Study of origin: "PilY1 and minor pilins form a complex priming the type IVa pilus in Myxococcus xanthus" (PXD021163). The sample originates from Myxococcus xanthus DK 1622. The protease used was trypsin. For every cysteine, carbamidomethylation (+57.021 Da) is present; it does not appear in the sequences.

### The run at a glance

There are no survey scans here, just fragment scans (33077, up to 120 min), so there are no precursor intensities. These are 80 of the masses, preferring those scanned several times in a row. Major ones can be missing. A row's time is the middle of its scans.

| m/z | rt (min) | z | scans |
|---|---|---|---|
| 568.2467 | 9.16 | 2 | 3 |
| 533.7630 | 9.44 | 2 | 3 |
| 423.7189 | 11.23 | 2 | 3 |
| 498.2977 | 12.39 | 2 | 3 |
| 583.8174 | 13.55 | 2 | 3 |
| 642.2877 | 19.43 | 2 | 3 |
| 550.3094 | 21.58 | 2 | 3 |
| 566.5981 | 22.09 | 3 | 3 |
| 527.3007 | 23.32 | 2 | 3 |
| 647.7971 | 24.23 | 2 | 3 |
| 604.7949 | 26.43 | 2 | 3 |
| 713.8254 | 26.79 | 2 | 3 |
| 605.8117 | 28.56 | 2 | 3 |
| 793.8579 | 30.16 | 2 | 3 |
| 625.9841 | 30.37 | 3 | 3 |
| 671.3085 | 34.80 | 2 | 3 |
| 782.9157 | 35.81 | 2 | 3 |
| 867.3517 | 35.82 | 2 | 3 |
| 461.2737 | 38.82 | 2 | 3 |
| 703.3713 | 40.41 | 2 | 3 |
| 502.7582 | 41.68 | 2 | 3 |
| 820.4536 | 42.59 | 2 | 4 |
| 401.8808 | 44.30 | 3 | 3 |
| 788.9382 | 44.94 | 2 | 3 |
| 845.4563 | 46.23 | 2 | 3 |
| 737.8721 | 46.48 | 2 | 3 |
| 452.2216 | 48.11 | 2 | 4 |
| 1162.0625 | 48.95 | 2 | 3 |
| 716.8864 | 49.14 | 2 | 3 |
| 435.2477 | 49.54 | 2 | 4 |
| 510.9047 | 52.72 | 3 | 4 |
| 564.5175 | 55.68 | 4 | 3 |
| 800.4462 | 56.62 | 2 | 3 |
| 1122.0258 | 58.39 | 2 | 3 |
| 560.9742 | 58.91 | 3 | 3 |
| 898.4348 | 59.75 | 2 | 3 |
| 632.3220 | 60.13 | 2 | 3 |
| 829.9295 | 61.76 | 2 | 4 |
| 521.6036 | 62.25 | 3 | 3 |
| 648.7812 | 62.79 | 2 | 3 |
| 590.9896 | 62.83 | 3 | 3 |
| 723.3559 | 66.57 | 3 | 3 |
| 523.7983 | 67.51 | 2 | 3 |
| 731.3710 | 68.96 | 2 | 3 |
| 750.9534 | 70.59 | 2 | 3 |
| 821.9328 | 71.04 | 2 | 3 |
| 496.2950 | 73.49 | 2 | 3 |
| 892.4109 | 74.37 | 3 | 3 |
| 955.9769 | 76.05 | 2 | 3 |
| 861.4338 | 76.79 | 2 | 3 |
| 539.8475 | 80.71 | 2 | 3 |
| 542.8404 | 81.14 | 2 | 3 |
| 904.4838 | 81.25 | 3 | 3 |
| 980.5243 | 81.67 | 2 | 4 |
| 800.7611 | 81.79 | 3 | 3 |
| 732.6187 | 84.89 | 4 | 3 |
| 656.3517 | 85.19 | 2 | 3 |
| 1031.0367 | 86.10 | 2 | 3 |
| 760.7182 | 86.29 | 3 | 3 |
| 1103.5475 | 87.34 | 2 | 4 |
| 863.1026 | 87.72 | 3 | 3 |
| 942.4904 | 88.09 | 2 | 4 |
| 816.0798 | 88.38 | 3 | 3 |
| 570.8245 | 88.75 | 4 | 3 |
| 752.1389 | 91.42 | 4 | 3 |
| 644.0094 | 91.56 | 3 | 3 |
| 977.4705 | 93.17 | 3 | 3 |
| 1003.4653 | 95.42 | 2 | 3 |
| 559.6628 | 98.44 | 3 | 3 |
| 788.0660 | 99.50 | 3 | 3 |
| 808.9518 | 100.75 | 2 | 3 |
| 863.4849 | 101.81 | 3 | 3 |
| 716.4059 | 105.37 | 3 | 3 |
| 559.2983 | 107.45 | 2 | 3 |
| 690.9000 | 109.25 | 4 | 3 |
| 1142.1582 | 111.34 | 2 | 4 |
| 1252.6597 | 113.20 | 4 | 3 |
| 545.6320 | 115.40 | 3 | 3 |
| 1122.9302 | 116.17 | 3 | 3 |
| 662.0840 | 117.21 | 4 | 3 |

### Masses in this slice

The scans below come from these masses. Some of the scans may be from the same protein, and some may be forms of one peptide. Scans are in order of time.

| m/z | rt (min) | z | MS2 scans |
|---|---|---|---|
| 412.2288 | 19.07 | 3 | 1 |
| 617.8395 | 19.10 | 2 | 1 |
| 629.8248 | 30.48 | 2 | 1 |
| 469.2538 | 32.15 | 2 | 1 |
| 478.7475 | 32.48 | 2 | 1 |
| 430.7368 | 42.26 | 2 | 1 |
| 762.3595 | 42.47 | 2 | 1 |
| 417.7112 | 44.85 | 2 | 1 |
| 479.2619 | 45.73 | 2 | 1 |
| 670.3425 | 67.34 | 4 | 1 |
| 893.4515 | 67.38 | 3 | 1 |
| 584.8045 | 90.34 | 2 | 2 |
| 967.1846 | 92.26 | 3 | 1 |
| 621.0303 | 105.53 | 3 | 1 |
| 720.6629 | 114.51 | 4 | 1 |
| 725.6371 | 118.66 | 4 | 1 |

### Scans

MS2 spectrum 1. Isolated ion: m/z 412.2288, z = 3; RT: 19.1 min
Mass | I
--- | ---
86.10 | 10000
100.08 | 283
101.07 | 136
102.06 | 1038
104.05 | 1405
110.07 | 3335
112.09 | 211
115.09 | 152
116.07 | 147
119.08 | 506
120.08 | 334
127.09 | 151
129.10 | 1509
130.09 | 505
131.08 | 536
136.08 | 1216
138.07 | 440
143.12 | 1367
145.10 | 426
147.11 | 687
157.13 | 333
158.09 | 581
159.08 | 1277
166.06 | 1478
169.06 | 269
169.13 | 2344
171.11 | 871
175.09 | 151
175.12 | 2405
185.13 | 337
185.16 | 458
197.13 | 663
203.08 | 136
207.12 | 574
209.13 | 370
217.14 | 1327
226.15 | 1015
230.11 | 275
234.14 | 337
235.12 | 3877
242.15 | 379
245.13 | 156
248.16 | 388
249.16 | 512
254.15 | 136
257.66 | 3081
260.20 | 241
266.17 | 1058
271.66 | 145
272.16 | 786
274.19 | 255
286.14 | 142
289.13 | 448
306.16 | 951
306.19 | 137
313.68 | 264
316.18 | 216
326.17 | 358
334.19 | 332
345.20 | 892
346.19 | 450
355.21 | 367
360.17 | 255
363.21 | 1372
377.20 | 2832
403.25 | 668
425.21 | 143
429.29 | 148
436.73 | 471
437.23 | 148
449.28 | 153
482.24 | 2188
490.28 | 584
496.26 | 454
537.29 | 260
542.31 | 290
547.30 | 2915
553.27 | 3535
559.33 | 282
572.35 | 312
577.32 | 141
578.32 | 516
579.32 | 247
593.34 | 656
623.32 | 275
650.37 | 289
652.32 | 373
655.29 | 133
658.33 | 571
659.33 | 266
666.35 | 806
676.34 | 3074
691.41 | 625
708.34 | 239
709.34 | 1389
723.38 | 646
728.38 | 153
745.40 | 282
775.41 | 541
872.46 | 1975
Suggested sequence: KPHPVEGLAMR
Certainty: 99%
Alternatives: none found
Source protein: Uncharacterized protein (MXAN_0144, Q1DFZ6)
Peak assignments: immonium L/I (86.10); immonium E (102.06); immonium M (104.05); immonium H (110.07); immonium R-NH3 (112.09); int. GL-CO (143.12); int. LA-CO (157.13); y1-NH3 (158.09); int. PV-CO (169.13); int. GL (171.11); int. AM-CO (175.09); y1 (175.12); int. LA (185.13); int. PV (197.13); int. AM (203.08); int. PH-CO (207.12); b2-NH3 (209.13); b2 (226.15); int. PH (235.12); int. GLA (242.15); b5-NH3^2 (271.66); int. VEG (286.14); y2-NH3 (289.13); y2 (306.16); int. PVE (326.17); int. HPV (334.19); b3-H2O (345.20); b3-NH3 (346.19); y3-NH3 (360.17); b3 (363.21); y3 (377.20); y8^2 (436.73); y4 (490.28); y9-H2O^2 (496.26); b5-NH3 (542.31); y5 (547.30); b5 (559.33); y6-H2O (658.33); y6 (676.34); b7-NH3 (728.38); b7 (745.40); y7 (775.41); y8 (872.46)
Further peaks fit a co-eluting peptide: TGLAGYSR (2+), giving b2 (159.08); b3 (272.16); y3 (425.21); y4 (482.24); y5 (553.27); y6 (666.35); y7 (723.38)

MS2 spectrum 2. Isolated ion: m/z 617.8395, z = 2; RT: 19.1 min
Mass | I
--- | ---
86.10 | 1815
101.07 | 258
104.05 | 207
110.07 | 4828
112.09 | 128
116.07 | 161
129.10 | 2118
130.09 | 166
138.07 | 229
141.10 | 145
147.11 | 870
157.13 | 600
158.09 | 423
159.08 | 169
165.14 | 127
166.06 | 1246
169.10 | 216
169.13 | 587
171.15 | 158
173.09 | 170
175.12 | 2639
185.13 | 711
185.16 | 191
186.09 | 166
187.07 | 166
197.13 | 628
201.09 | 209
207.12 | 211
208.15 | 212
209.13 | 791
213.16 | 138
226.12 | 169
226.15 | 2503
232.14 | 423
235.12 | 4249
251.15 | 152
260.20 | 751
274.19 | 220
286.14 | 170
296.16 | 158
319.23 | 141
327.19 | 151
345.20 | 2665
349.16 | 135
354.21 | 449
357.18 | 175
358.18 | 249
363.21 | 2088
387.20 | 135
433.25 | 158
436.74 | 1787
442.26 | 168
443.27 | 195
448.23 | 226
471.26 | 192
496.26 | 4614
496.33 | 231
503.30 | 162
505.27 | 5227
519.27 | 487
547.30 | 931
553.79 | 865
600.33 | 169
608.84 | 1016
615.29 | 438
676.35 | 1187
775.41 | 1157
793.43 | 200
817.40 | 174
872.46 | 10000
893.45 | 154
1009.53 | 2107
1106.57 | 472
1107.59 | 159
Same neutral mass as scan 1, in a different charge state and at about the same time. Recurring here: that scan's b2, b3, y1, y5, y6, y7, y8 and y8^2.
Suggested sequence: KPHPVEGLAMR
Certainty: 99%
Alternatives: none found
Source protein: Uncharacterized protein (MXAN_0144, Q1DFZ6)
Peak assignments: immonium L/I (86.10); immonium M (104.05); immonium H (110.07); immonium R-NH3 (112.09); int. LA-CO (157.13); y1-NH3 (158.09); int. EG-CO (159.08); int. PV-CO (169.13); y1 (175.12); int. LA (185.13); int. EG (187.07); int. PV (197.13); int. PH-CO (207.12); b2-H2O (208.15); b2-NH3 (209.13); b2 (226.15); int. PH (235.12); int. VEG (286.14); b3-H2O (345.20); b3 (363.21); y8^2 (436.74); y9-H2O^2 (496.26); y9^2 (505.27); y5 (547.30); y10^2 (553.79); p-H2O^2 (608.84); y6 (676.35); y7 (775.41); y8 (872.46); y9 (1009.53); y10 (1106.57)

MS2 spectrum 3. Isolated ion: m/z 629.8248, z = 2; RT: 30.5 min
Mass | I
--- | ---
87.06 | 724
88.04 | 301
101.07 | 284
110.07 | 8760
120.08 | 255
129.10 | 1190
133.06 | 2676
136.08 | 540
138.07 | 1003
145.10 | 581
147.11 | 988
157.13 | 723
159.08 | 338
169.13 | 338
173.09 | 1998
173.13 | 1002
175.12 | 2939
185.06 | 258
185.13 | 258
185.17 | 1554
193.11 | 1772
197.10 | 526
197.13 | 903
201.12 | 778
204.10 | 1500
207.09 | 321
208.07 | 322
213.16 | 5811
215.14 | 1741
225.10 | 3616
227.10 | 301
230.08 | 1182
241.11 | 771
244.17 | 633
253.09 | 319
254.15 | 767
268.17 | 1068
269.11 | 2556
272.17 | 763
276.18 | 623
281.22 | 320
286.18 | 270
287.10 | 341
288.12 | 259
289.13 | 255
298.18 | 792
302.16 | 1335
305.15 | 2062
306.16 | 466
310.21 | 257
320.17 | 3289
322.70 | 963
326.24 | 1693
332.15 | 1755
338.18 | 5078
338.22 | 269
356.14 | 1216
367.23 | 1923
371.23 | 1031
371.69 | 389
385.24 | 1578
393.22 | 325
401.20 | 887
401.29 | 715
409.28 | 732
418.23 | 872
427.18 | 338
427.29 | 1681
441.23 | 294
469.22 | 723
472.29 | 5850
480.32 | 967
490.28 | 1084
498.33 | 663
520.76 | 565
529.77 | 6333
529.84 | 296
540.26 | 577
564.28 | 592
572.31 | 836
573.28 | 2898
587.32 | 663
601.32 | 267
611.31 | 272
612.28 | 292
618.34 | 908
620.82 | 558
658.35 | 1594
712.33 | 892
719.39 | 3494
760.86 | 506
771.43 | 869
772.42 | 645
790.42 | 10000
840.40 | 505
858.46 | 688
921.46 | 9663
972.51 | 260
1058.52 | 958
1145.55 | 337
Suggested sequence: ISHMATQALMR
Certainty: 99%
Alternatives: none found
Source protein: Uncharacterized protein (MXAN_0144, Q1DFZ6)
Peak assignments: immonium Q (101.07); immonium H (110.07); int. AT-CO (145.10); int. AL-CO (157.13); int. AT (173.09); a2 (173.13); y1 (175.12); int. AL (185.13); int. SH-CO (197.10); b2 (201.12); int. SH-H2O (207.09); int. SH (225.10); int. HM-CO (241.11); int. HM (269.11); y2-NH3 (289.13); y2 (306.16); b3-H2O (320.17); b3 (338.18); int. SHM (356.14); int. SHMA (427.18); a4 (441.23); b4 (469.22); y4 (490.28); y9-H2O^2 (520.76); y9^2 (529.77); b5 (540.26); y10-H2O^2 (564.28); y10^2 (573.28); y5 (618.34); p-H2O^2 (620.82); y6 (719.39); y7 (790.42); b8 (840.40); y8 (921.46); y9 (1058.52); y10 (1145.55)

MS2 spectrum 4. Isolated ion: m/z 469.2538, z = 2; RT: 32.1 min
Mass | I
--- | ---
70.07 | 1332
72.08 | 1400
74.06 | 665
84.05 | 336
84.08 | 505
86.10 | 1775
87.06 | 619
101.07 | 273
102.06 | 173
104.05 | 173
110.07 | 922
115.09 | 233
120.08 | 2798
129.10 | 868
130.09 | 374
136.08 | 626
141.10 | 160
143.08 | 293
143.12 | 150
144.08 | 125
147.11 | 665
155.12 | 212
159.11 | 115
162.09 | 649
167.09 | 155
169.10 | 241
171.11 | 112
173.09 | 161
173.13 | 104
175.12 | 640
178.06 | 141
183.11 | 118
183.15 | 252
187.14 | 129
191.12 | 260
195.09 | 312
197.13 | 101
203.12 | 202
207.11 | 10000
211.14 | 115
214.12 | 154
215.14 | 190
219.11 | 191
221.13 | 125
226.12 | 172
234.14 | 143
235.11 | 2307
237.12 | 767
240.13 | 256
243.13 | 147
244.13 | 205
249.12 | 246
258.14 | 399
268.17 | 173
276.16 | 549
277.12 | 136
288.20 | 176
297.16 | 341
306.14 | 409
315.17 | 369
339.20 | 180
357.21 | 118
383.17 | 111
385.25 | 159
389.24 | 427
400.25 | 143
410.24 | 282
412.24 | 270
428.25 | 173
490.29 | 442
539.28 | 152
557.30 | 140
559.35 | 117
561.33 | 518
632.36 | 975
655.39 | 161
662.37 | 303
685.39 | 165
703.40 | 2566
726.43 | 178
Suggested sequence: SFAAATLEK
Certainty: 99%
Alternatives: none found
Source protein: Uncharacterized protein (MXAN_0144, Q1DFZ6)
Peak assignments: immonium T (74.06); immonium E-H2O (84.05); immonium K-NH3 (84.08); immonium L/I (86.10); immonium E (102.06); int. AA-CO (115.09); immonium F (120.08); y1-H2O (129.10); y1-NH3 (130.09); int. AA (143.08); y1 (147.11); int. AT (173.09); int. TL-CO (187.14); int. FA-CO (191.12); int. TL-H2O (197.13); a2 (207.11); int. AAA (214.12); int. TL (215.14); int. FA (219.11); int. AAT-H2O (226.12); b2 (235.11); int. LE (243.13); int. AAT (244.13); y2-H2O (258.14); y2 (276.16); b3 (306.14); int. AAAT (315.17); int. AATL (357.21); y3 (389.24); y4 (490.29); y5 (561.33); y6 (632.36); y7-H2O (685.39); y7 (703.40)

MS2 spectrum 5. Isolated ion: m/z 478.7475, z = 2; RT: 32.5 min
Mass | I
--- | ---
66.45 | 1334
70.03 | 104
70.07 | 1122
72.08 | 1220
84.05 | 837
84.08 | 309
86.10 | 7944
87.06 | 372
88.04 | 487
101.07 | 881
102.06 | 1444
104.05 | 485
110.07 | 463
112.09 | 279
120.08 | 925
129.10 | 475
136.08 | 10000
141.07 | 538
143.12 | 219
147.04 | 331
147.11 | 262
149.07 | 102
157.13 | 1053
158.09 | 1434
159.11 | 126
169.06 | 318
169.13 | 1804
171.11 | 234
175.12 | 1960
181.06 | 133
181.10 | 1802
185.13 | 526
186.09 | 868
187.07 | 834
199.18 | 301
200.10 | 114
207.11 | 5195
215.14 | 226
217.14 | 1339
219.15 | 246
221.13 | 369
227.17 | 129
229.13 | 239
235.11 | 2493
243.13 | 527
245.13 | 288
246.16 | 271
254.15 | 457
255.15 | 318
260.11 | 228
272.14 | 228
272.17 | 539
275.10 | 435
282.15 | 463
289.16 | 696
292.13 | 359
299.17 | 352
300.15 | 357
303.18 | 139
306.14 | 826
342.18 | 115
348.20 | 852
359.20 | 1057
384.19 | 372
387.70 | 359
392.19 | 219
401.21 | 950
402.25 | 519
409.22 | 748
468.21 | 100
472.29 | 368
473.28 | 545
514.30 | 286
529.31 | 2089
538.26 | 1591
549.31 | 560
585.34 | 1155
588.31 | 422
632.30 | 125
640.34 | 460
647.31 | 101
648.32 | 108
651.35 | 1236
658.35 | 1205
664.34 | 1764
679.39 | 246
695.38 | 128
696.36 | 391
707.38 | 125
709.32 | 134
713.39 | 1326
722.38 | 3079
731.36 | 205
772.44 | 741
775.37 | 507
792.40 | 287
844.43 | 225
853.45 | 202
Suggested sequence: AYAIEYAR
Certainty: 99%
Alternatives: none found
Source protein: Uncharacterized protein (MXAN_0144, Q1DFZ6)
Peak assignments: immonium E-H2O (84.05); immonium L/I (86.10); immonium E (102.06); immonium R-NH3 (112.09); immonium Y (136.08); int. AI-CO (157.13); y1-NH3 (158.09); y1 (175.12); int. AI (185.13); a2 (207.11); int. IE-CO (215.14); y2-NH3 (229.13); b2 (235.11); int. IE (243.13); y2 (246.16); b3 (306.14); y3-NH3 (392.19); b4-H2O (401.21); y3 (409.22); y4 (538.26); y5 (651.35); y6 (722.38)

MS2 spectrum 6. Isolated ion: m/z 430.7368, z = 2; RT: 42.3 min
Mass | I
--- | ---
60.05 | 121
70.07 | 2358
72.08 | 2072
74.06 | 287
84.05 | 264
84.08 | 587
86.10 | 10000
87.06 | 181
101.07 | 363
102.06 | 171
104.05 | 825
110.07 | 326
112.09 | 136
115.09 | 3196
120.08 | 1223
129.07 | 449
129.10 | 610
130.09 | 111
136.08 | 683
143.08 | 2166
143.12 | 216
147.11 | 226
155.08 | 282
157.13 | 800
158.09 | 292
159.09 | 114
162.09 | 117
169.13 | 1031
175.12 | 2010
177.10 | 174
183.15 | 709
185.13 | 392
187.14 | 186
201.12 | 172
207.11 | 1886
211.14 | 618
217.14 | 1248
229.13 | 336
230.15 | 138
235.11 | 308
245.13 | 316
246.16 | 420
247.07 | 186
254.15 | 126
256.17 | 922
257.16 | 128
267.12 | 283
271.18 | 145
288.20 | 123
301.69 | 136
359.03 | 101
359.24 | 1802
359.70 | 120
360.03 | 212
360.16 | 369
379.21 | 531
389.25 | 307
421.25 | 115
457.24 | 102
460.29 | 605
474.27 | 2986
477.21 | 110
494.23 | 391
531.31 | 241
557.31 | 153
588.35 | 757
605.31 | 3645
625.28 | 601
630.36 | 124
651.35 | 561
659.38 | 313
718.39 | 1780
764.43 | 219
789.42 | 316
Suggested sequence: AALMDIAR
Certainty: 99%
Alternatives: none found
Source protein: Uncharacterized protein (MXAN_0144, Q1DFZ6)
Peak assignments: immonium L/I (86.10); immonium M (104.05); immonium R-NH3 (112.09); a2 (115.09); b2 (143.08); int. AL-CO (157.13); y1-NH3 (158.09); y1 (175.12); int. AL (185.13); int. LM-CO (217.14); y2-NH3 (229.13); int. LM (245.13); y2 (246.16); int. MD (247.07); b3 (256.17); y3 (359.24); y6^2 (359.70); int. LMD (360.16); y4-NH3 (457.24); y4 (474.27); y5 (605.31); y6 (718.39); y7 (789.42)

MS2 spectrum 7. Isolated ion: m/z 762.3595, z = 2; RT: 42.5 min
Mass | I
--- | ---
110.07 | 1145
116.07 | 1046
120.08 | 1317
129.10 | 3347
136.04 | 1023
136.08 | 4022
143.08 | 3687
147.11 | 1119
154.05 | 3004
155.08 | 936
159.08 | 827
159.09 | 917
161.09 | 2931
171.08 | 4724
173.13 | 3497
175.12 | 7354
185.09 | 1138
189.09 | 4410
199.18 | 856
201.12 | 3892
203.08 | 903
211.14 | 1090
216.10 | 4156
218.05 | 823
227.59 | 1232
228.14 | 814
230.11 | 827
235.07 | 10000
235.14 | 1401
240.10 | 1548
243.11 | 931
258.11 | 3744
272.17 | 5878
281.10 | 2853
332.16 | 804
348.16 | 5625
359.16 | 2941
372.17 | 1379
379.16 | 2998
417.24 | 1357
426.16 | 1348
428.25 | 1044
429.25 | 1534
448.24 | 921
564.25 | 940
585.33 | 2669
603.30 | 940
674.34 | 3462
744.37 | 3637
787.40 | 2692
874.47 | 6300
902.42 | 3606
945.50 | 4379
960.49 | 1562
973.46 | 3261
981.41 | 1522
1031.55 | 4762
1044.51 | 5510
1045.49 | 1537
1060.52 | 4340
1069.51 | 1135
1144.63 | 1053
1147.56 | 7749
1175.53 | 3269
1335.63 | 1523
Suggested sequence: STSTSDALSAADLER
Certainty: 99%
Alternatives: none found
Source protein: Uncharacterized protein (MXAN_0144, Q1DFZ6)
Peak assignments: a2 (161.09); b2-H2O (171.08); y1 (175.12); b2 (189.09); int. SAA (230.11); b3-H2O (258.11); b4-H2O (359.16); y3 (417.24); y5 (603.30); y6 (674.34); y8 (874.47); y9 (945.50); y10 (1060.52); y11 (1147.56); y13 (1335.63)

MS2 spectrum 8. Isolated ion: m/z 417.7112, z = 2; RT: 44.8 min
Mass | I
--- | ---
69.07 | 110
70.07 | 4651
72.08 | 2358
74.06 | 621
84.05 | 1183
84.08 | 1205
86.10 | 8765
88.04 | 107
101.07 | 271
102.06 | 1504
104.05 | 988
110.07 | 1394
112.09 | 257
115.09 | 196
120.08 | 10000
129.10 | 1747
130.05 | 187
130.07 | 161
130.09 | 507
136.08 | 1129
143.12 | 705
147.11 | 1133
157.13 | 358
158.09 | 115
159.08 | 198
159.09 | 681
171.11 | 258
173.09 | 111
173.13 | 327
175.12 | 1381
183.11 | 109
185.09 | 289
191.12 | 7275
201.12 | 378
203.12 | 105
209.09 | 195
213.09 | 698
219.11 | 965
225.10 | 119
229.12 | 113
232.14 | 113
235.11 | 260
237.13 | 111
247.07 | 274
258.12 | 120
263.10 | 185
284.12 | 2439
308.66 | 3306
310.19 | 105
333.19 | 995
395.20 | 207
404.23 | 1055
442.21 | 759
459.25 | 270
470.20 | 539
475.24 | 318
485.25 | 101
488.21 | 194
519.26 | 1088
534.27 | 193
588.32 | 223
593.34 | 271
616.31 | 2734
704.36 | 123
Suggested sequence: AFPDAWK
Certainty: 99%
Alternatives: none found
Source protein: Uncharacterized protein (MXAN_0144, Q1DFZ6)
Peak assignments: immonium P (70.07); immonium K-NH3 (84.08); immonium D (88.04); immonium F (120.08); y1-H2O (129.10); y1-NH3 (130.09); y1 (147.11); immonium W (159.09); int. PD-CO (185.09); a2 (191.12); int. PD (213.09); b2 (219.11); int. AW (258.12); int. PDA (284.12); y5^2 (308.66); y2 (333.19); y3 (404.23); int. PDAW (470.20); y4 (519.26); y5 (616.31)

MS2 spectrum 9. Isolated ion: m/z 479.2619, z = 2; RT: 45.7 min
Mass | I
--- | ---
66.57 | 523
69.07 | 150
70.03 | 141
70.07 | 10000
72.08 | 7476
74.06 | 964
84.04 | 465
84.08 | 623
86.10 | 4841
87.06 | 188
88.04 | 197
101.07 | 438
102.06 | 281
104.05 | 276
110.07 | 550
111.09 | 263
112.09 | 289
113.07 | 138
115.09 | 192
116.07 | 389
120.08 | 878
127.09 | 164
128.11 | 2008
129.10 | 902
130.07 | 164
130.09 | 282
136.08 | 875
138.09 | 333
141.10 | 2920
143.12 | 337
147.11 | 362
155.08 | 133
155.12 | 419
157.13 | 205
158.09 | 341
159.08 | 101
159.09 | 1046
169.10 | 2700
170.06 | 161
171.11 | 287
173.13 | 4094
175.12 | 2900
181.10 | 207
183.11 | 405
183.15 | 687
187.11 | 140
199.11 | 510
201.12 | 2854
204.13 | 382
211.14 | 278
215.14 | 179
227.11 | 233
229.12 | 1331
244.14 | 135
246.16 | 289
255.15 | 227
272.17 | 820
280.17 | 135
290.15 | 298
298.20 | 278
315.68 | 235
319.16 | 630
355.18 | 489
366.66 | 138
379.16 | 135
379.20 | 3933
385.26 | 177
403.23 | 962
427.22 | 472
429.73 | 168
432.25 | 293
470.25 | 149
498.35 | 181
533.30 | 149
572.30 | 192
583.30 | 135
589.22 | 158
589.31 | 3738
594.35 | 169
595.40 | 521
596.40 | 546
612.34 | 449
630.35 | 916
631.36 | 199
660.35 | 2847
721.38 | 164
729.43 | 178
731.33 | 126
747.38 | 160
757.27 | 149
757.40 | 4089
Suggested sequence: VTPAWLDR
Certainty: 99%
Alternatives: none found
Source protein: Uncharacterized protein (MXAN_0144, Q1DFZ6)
Peak assignments: immonium P (70.07); immonium V (72.08); immonium T (74.06); immonium L/I (86.10); immonium D (88.04); immonium R-NH3 (112.09); int. PA-CO (141.10); y1-NH3 (158.09); immonium W (159.09); int. PA (169.10); int. TP-CO (171.11); a2 (173.13); y1 (175.12); int. TP-H2O (181.10); b2-H2O (183.11); int. TP (199.11); b2 (201.12); int. LD (229.12); b3-H2O (280.17); y2 (290.15); int. PAW (355.18); y6^2 (379.20); y3 (403.23); y4 (589.31); y5 (660.35); y6 (757.40)

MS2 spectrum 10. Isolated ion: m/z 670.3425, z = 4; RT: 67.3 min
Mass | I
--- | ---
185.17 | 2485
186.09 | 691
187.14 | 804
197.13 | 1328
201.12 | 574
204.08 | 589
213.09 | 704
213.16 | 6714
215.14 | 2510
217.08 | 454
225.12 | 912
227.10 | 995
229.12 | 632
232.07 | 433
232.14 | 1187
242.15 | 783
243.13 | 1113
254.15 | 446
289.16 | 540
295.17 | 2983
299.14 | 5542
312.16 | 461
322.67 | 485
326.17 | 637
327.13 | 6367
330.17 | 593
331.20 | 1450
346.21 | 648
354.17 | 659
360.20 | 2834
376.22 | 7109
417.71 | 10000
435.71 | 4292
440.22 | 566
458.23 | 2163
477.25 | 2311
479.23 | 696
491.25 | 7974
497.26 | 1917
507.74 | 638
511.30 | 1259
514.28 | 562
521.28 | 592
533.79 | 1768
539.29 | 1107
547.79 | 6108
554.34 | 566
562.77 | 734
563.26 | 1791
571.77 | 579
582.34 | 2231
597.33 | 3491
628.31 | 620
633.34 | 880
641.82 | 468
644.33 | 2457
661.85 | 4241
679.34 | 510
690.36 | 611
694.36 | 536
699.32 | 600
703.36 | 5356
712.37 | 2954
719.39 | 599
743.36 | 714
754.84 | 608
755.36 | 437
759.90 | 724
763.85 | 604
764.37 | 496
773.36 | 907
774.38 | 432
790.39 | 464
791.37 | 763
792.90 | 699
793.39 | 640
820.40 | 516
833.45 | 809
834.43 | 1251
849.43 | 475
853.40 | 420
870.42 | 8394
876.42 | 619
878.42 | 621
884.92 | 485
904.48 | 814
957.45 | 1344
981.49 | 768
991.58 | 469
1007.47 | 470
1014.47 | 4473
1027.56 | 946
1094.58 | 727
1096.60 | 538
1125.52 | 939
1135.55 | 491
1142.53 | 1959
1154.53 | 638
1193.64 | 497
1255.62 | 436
Suggested sequence: RPLGSAHDFLVETLQGSPEFHQGR
Certainty: 99%
Alternatives: none found
Source protein: Uncharacterized protein (MXAN_0144, Q1DFZ6)
Peak assignments: int. LV-CO (185.17); int. QG (186.09); int. TL-CO (187.14); int. TL-H2O (197.13); int. VE-CO (201.12); int. LV (213.16); int. TL (215.14); int. PE (227.10); int. VE (229.12); y2 (232.14); int. LQ (242.15); int. VET-H2O (312.16); y5^2 (322.67); int. VET (330.17); y3 (360.20); b8^2 (417.71); y7^2 (435.71); y8^2 (479.23); b9^2 (491.25); y4 (497.26); y9^2 (507.74); b5 (511.30); b10^2 (547.79); a6 (554.34); y10-H2O^2 (562.77); y10-NH3^2 (563.26); y10^2 (571.77); b6 (582.34); b11^2 (597.33); y11^2 (628.31); y5 (644.33); b12^2 (661.85); b13-H2O^2 (703.36); b13^2 (712.37); b7 (719.39); y13^2 (743.36); y6-H2O (755.36); b14-H2O^2 (759.90); y6 (773.36); y14^2 (792.90); b8 (834.43); y15^2 (849.43); y7-NH3 (853.40); y7 (870.42); y8 (957.45); b9 (981.49); y9 (1014.47); b10 (1094.58); y10-NH3 (1125.52); y10 (1142.53); b11 (1193.64); y11 (1255.62)
Further peaks fit a co-eluting peptide: EIELENKFENMGAQMVK (3+), giving b2 (243.13); y6 (633.34); y8 (878.42); y9 (1007.47); y10 (1154.53)

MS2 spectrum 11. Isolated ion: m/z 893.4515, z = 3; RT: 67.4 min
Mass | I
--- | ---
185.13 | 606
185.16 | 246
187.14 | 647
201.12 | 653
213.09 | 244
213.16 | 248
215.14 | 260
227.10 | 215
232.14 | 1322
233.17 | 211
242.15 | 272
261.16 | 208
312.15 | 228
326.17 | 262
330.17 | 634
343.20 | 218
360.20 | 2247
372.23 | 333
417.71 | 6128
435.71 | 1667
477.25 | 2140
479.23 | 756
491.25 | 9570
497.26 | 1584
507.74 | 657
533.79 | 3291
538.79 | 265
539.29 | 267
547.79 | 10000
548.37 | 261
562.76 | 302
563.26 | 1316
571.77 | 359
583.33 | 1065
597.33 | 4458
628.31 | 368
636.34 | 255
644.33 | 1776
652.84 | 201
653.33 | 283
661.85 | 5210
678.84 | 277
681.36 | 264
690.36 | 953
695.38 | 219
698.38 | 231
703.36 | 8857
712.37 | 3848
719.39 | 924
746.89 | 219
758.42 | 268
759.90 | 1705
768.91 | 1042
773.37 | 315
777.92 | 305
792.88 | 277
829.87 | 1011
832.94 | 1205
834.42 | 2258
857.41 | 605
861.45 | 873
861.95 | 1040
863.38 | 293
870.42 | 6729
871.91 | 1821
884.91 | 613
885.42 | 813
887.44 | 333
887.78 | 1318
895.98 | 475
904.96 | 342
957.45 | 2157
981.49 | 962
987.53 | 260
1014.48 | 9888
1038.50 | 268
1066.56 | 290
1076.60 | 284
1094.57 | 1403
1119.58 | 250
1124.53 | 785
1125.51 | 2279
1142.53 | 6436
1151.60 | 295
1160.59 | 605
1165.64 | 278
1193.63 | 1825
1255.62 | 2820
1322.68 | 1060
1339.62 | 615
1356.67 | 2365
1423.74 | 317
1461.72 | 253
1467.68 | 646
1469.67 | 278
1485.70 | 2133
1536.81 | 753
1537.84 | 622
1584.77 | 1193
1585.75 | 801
Same neutral mass as scan 10, in a different charge state and at about the same time. The peaks in common include that scan's y8^2, y9, y9^2, y10, y10^2, y11, y11^2 and y14^2.
Suggested sequence: RPLGSAHDFLVETLQGSPEFHQGR
Certainty: 99%
Alternatives: none found
Source protein: Uncharacterized protein (MXAN_0144, Q1DFZ6)
Peak assignments: int. LV-CO (185.16); int. TL-CO (187.14); int. LV (213.16); int. TL (215.14); int. PE (227.10); y2 (232.14); int. FL-CO (233.17); int. LQ (242.15); int. FL (261.16); int. VET-H2O (312.15); int. VET (330.17); int. TLQ (343.20); y3 (360.20); b8^2 (417.71); y7^2 (435.71); y8^2 (479.23); b9^2 (491.25); y4 (497.26); y9^2 (507.74); b10-H2O^2 (538.79); b10-H2O^2 M+1 (539.29); b10^2 (547.79); y10-H2O^2 (562.76); y10-NH3^2 (563.26); y10^2 (571.77); b11^2 (597.33); y11^2 (628.31); y5 (644.33); b12-H2O^2 (652.84); b12-NH3^2 (653.33); b12^2 (661.85); y12^2 (678.84); b13-H2O^2 (703.36); b13^2 (712.37); b7 (719.39); b14-H2O^2 (759.90); b14^2 (768.91); y6 (773.37); y14^2 (792.88); b15^2 (832.94); b8 (834.42); b16^2 (861.45); b16^2 M+1 (861.95); y7 (870.42); p-H2O^3 (887.44); p-NH3^3 (887.78); b17-H2O^2 (895.98); b17^2 (904.96); y8 (957.45); b9 (981.49); y9 (1014.48); b10 (1094.57); y10-H2O (1124.53); y10-NH3 (1125.51); y10 (1142.53); a11 (1165.64); b11 (1193.63); y11 (1255.62); b12 (1322.68); y12-NH3 (1339.62); y12 (1356.67); b13 (1423.74); y13-H2O (1467.68); y13 (1485.70); b14 (1536.81); y14 (1584.77)

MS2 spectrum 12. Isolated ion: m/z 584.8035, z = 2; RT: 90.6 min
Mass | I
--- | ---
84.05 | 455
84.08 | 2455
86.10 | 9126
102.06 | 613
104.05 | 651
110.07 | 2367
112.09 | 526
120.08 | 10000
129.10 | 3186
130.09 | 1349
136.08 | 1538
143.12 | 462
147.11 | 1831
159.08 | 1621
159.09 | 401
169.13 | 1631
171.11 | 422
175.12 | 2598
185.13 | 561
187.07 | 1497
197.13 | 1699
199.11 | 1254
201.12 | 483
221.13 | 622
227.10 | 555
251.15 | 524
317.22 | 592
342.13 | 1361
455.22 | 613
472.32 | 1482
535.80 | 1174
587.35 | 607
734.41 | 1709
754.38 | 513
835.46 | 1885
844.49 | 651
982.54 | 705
Suggested sequence: DAFTFDALLR
Certainty: 99%
Alternatives: none found
Source protein: Uncharacterized protein (MXAN_0144, Q1DFZ6)
Peak assignments: immonium L/I (86.10); immonium R-NH3 (112.09); immonium F (120.08); a2 (159.08); y1 (175.12); int. AL (185.13); b2 (187.07); y4 (472.32); y5 (587.35); y6 (734.41); y7 (835.46); y8 (982.54)

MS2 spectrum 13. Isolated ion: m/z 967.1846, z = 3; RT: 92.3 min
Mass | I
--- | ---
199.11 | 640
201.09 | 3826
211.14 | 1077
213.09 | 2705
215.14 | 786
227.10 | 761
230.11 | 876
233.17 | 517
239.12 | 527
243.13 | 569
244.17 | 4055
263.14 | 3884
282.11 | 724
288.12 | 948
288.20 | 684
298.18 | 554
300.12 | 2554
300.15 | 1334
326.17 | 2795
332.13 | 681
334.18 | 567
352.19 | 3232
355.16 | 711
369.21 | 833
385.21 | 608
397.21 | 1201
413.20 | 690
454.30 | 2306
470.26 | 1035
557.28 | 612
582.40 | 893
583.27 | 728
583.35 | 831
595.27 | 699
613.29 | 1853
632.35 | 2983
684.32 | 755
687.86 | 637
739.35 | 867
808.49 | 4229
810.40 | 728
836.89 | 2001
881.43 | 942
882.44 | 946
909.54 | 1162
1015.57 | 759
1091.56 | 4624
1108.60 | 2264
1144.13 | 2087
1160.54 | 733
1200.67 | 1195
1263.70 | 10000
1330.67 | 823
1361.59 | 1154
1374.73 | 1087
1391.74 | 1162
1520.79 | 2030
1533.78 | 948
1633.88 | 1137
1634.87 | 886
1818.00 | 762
Suggested sequence: AESPDLADAVLALLEQPEQTPEKPLPK
Certainty: 99%
Alternatives: none found
Source protein: Uncharacterized protein (MXAN_0144, Q1DFZ6)
Peak assignments: int. TP (199.11); b2 (201.09); int. PL (211.14); int. PD (213.09); int. LE-CO (215.14); int. PE (227.10); int. QT (230.11); int. LE (243.13); y2 (244.17); int. SPD-H2O (282.11); b3 (288.12); int. SPD (300.12); int. PDL (326.17); int. EQP (355.16); int. PDLA (397.21); int. SPDL (413.20); y4 (454.30); y5 (582.40); b6-H2O (595.27); b6 (613.29); y11^2 (632.35); b7 (684.32); y12-NH3^2 (687.86); y7 (808.49); y8 (909.54); y18^2 (1015.57); y20^2 (1108.60); y21^2 (1144.13); y22^2 (1200.67); y11 (1263.70); y12-NH3 (1374.73); y12 (1391.74); y13 (1520.79); y14 (1633.88); y16 (1818.00)

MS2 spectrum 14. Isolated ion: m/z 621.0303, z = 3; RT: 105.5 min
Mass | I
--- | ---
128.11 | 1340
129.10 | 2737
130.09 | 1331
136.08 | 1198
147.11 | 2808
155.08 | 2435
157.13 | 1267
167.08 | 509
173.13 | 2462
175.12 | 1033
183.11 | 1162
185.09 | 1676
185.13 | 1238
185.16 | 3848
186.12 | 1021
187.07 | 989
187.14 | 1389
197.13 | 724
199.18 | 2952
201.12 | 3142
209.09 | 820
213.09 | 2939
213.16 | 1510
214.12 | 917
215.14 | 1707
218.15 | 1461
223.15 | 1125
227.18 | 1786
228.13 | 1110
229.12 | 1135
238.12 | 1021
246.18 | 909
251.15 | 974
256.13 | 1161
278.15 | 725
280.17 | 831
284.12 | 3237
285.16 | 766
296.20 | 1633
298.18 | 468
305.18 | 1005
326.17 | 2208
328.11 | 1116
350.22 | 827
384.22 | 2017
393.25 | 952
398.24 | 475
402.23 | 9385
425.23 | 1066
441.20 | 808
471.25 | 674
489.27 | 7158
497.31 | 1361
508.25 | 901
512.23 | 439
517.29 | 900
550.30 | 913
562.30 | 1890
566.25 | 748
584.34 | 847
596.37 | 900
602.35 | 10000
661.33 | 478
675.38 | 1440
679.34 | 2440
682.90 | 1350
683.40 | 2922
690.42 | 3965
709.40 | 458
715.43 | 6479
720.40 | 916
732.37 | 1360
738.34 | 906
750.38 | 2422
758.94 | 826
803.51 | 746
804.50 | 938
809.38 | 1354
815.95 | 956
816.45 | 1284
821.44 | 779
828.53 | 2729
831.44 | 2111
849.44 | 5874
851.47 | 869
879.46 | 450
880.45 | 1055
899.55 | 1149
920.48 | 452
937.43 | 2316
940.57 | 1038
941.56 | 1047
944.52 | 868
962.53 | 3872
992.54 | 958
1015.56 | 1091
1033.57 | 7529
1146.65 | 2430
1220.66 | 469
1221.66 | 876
Suggested sequence: ELGLHEAVLALLLSPSAK
Certainty: 99%
Alternatives: none found
Source protein: Uncharacterized protein (MXAN_0144, Q1DFZ6)
Peak assignments: y1-H2O (129.10); y1-NH3 (130.09); y1 (147.11); int. LA-CO (157.13); int. SP-H2O (167.08); int. SP (185.09); int. LA (185.13); int. VL-CO (185.16); int. LL-CO (199.18); y2-NH3 (201.12); int. VL (213.16); a2 (215.14); y2 (218.15); int. LH-CO (223.15); int. LL (227.18); int. PSA-H2O (238.12); int. LH (251.15); int. PSA (256.13); int. LSP-H2O (280.17); int. LSP (298.18); y3 (305.18); y4-H2O (384.22); y4 (402.23); y5-H2O (471.25); y5 (489.27); b10^2 (517.29); b5 (550.30); y6-H2O (584.34); y6 (602.35); b6-H2O (661.33); b6 (679.34); y7 (715.43); b7-H2O (732.37); b7 (750.38); y8 (828.53); b8-H2O (831.44); b8 (849.44); y9 (899.55); b9-H2O (944.52); b9 (962.53); b10-H2O (1015.56); b10 (1033.57); b11 (1146.65)
Further peaks fit a co-eluting peptide: VTIVEAEHIVEPGELDPDLVHIPSIFVK (5+), giving y2 (246.18); y3 (393.25); y6 (690.42); y7 (803.51); b8 (879.46); y8 (940.57); b9 (992.54); b11 (1220.66)

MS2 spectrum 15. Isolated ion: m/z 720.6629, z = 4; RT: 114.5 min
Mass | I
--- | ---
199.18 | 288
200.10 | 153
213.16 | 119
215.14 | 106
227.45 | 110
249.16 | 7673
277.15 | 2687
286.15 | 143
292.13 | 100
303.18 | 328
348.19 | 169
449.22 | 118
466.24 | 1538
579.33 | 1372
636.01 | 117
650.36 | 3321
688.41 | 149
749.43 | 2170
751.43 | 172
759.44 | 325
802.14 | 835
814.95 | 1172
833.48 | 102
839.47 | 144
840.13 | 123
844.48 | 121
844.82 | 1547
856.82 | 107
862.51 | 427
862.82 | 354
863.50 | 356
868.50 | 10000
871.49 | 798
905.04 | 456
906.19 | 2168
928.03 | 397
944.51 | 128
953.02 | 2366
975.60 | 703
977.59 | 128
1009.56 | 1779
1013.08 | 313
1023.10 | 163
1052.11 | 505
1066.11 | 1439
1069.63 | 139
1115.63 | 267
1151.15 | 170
Suggested sequence: YLAQQDVPRPPRLALADLLVALYQR
Certainty: 99%
Alternatives: none found
Source protein: Uncharacterized protein (MXAN_0144, Q1DFZ6)
Peak assignments: int. AQ (200.10); int. LV (213.16); a2 (249.16); b2 (277.15); y2-NH3 (286.15); int. YQ (292.13); y2 (303.18); b3 (348.19); y3-NH3 (449.22); y3 (466.24); y4 (579.33); y5 (650.36); y6 (749.43); y20^3 (759.44); y21^3 (802.14); y22^3 (844.82); y7 (862.51); y23^3 (868.50); y16^2 (905.04); y24^3 (906.19); b17-NH3^2 (944.51); b17^2 (953.02); y8 (975.60); b18^2 (1009.56); y18-NH3^2 (1023.10); b19^2 (1066.11); b20^2 (1115.63); b21^2 (1151.15)

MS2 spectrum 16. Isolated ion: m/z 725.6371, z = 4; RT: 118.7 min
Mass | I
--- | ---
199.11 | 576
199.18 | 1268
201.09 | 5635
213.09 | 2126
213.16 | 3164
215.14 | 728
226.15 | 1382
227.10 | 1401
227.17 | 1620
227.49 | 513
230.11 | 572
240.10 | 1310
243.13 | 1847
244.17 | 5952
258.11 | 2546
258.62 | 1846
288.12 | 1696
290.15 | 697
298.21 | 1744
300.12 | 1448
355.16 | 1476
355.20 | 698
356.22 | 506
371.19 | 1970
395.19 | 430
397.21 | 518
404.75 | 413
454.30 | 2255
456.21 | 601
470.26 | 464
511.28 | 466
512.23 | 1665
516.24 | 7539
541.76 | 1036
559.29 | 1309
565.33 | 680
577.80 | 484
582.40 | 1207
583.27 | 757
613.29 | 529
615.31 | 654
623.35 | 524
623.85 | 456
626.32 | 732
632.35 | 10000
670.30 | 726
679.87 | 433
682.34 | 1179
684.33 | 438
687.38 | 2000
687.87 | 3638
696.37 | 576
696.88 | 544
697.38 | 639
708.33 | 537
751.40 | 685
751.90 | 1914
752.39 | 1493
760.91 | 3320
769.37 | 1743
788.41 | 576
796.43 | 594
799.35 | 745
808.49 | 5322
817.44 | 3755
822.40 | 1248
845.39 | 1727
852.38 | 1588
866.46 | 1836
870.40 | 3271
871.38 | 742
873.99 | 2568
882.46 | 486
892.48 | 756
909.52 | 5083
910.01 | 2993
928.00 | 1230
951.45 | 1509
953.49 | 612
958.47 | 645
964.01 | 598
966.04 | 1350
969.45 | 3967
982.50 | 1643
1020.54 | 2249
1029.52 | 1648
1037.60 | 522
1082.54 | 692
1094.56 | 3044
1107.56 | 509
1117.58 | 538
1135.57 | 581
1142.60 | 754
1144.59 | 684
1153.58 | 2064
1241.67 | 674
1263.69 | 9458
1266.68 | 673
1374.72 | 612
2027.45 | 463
The same neutral mass as scan 13, at another charge, but 26 min later. Recurring here: scan 13's b6, b7, y2, y4, y5, y7, y11 and y11^2.
Suggested sequence: AESPDLADAVLALLEQPEQTPEKPLPK
Certainty: 99%
Alternatives: none found
Source protein: Uncharacterized protein (MXAN_0144, Q1DFZ6)
Peak assignments: int. TP (199.11); int. LL-CO (199.18); b2 (201.09); int. PD (213.09); int. VL (213.16); int. LE-CO (215.14); y2-H2O (226.15); int. PE (227.10); int. LL (227.17); int. QT (230.11); int. EQ-H2O (240.10); int. LE (243.13); y2 (244.17); int. EQ (258.11); b3 (288.12); int. LAL (298.21); int. SPD (300.12); int. EQP (355.16); int. PEK (355.20); int. LLE (356.22); int. LEQ (371.19); int. PDLA (397.21); y7^2 (404.75); y4 (454.30); int. PEQT (456.21); int. PDLAD (512.23); int. PEKPL (565.33); y5 (582.40); int. PDLADA (583.27); b6 (613.29); y11-H2O^2 (623.35); y11-NH3^2 (623.85); y11^2 (632.35); b7 (684.33); y12-H2O^2 (687.38); y12-NH3^2 (687.87); y12^2 (696.37); y13-H2O^2 (751.90); y13-NH3^2 (752.39); y13^2 (760.91); b8 (799.35); y7 (808.49); y14^2 (817.44); b9-H2O (852.38); b9 (870.40); y15^2 (873.99); y16^2 (909.52); b10-H2O (951.45); y17^2 (966.04); b10 (969.45); y9 (1037.60); b11 (1082.54); b12-H2O (1135.57); b12 (1153.58); y11 (1263.69); y12-NH3 (1374.72)

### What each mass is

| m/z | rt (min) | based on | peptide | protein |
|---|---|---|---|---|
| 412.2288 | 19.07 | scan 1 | KPHPVEGLAMR | Uncharacterized protein (Q1DFZ6) |
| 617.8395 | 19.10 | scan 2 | KPHPVEGLAMR | Uncharacterized protein (Q1DFZ6) |
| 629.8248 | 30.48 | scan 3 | ISHMATQALMR | Uncharacterized protein (Q1DFZ6) |
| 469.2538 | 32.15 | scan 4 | SFAAATLEK | Uncharacterized protein (Q1DFZ6) |
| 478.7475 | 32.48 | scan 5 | AYAIEYAR | Uncharacterized protein (Q1DFZ6) |
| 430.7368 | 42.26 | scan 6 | AALMDIAR | Uncharacterized protein (Q1DFZ6) |
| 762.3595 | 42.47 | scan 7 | STSTSDALSAADLER | Uncharacterized protein (Q1DFZ6) |
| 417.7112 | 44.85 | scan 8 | AFPDAWK | Uncharacterized protein (Q1DFZ6) |
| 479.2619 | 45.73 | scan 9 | VTPAWLDR | Uncharacterized protein (Q1DFZ6) |
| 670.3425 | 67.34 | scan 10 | RPLGSAHDFLVETLQGSPEFHQGR | Uncharacterized protein (Q1DFZ6) |
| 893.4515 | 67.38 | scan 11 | RPLGSAHDFLVETLQGSPEFHQGR | Uncharacterized protein (Q1DFZ6) |
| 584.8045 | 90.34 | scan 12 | DAFTFDALLR | Uncharacterized protein (Q1DFZ6) |
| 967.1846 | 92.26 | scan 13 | AESPDLADAVLALLEQPEQTPEKPLPK | Uncharacterized protein (Q1DFZ6) |
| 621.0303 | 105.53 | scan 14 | ELGLHEAVLALLLSPSAK | Uncharacterized protein (Q1DFZ6) |
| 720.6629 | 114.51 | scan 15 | YLAQQDVPRPPRLALADLLVALYQR | Uncharacterized protein (Q1DFZ6) |
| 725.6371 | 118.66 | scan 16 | AESPDLADAVLALLEQPEQTPEKPLPK | Uncharacterized protein (Q1DFZ6) |

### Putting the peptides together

- Scans 1, 2, 3, 4, 5, 6, 7, 8, 9, 10, 11, 12, 13, 14, 15 and 16: 13 peptides of Uncharacterized protein (MXAN_0144, Q1DFZ6). These scans cover residues 2-16, 20-56, 81-105, 112-119, 246-252, 289-296, 300-323, 326-343, 346-353, 377-385, 471-481 and 505-515 of its 910 residues.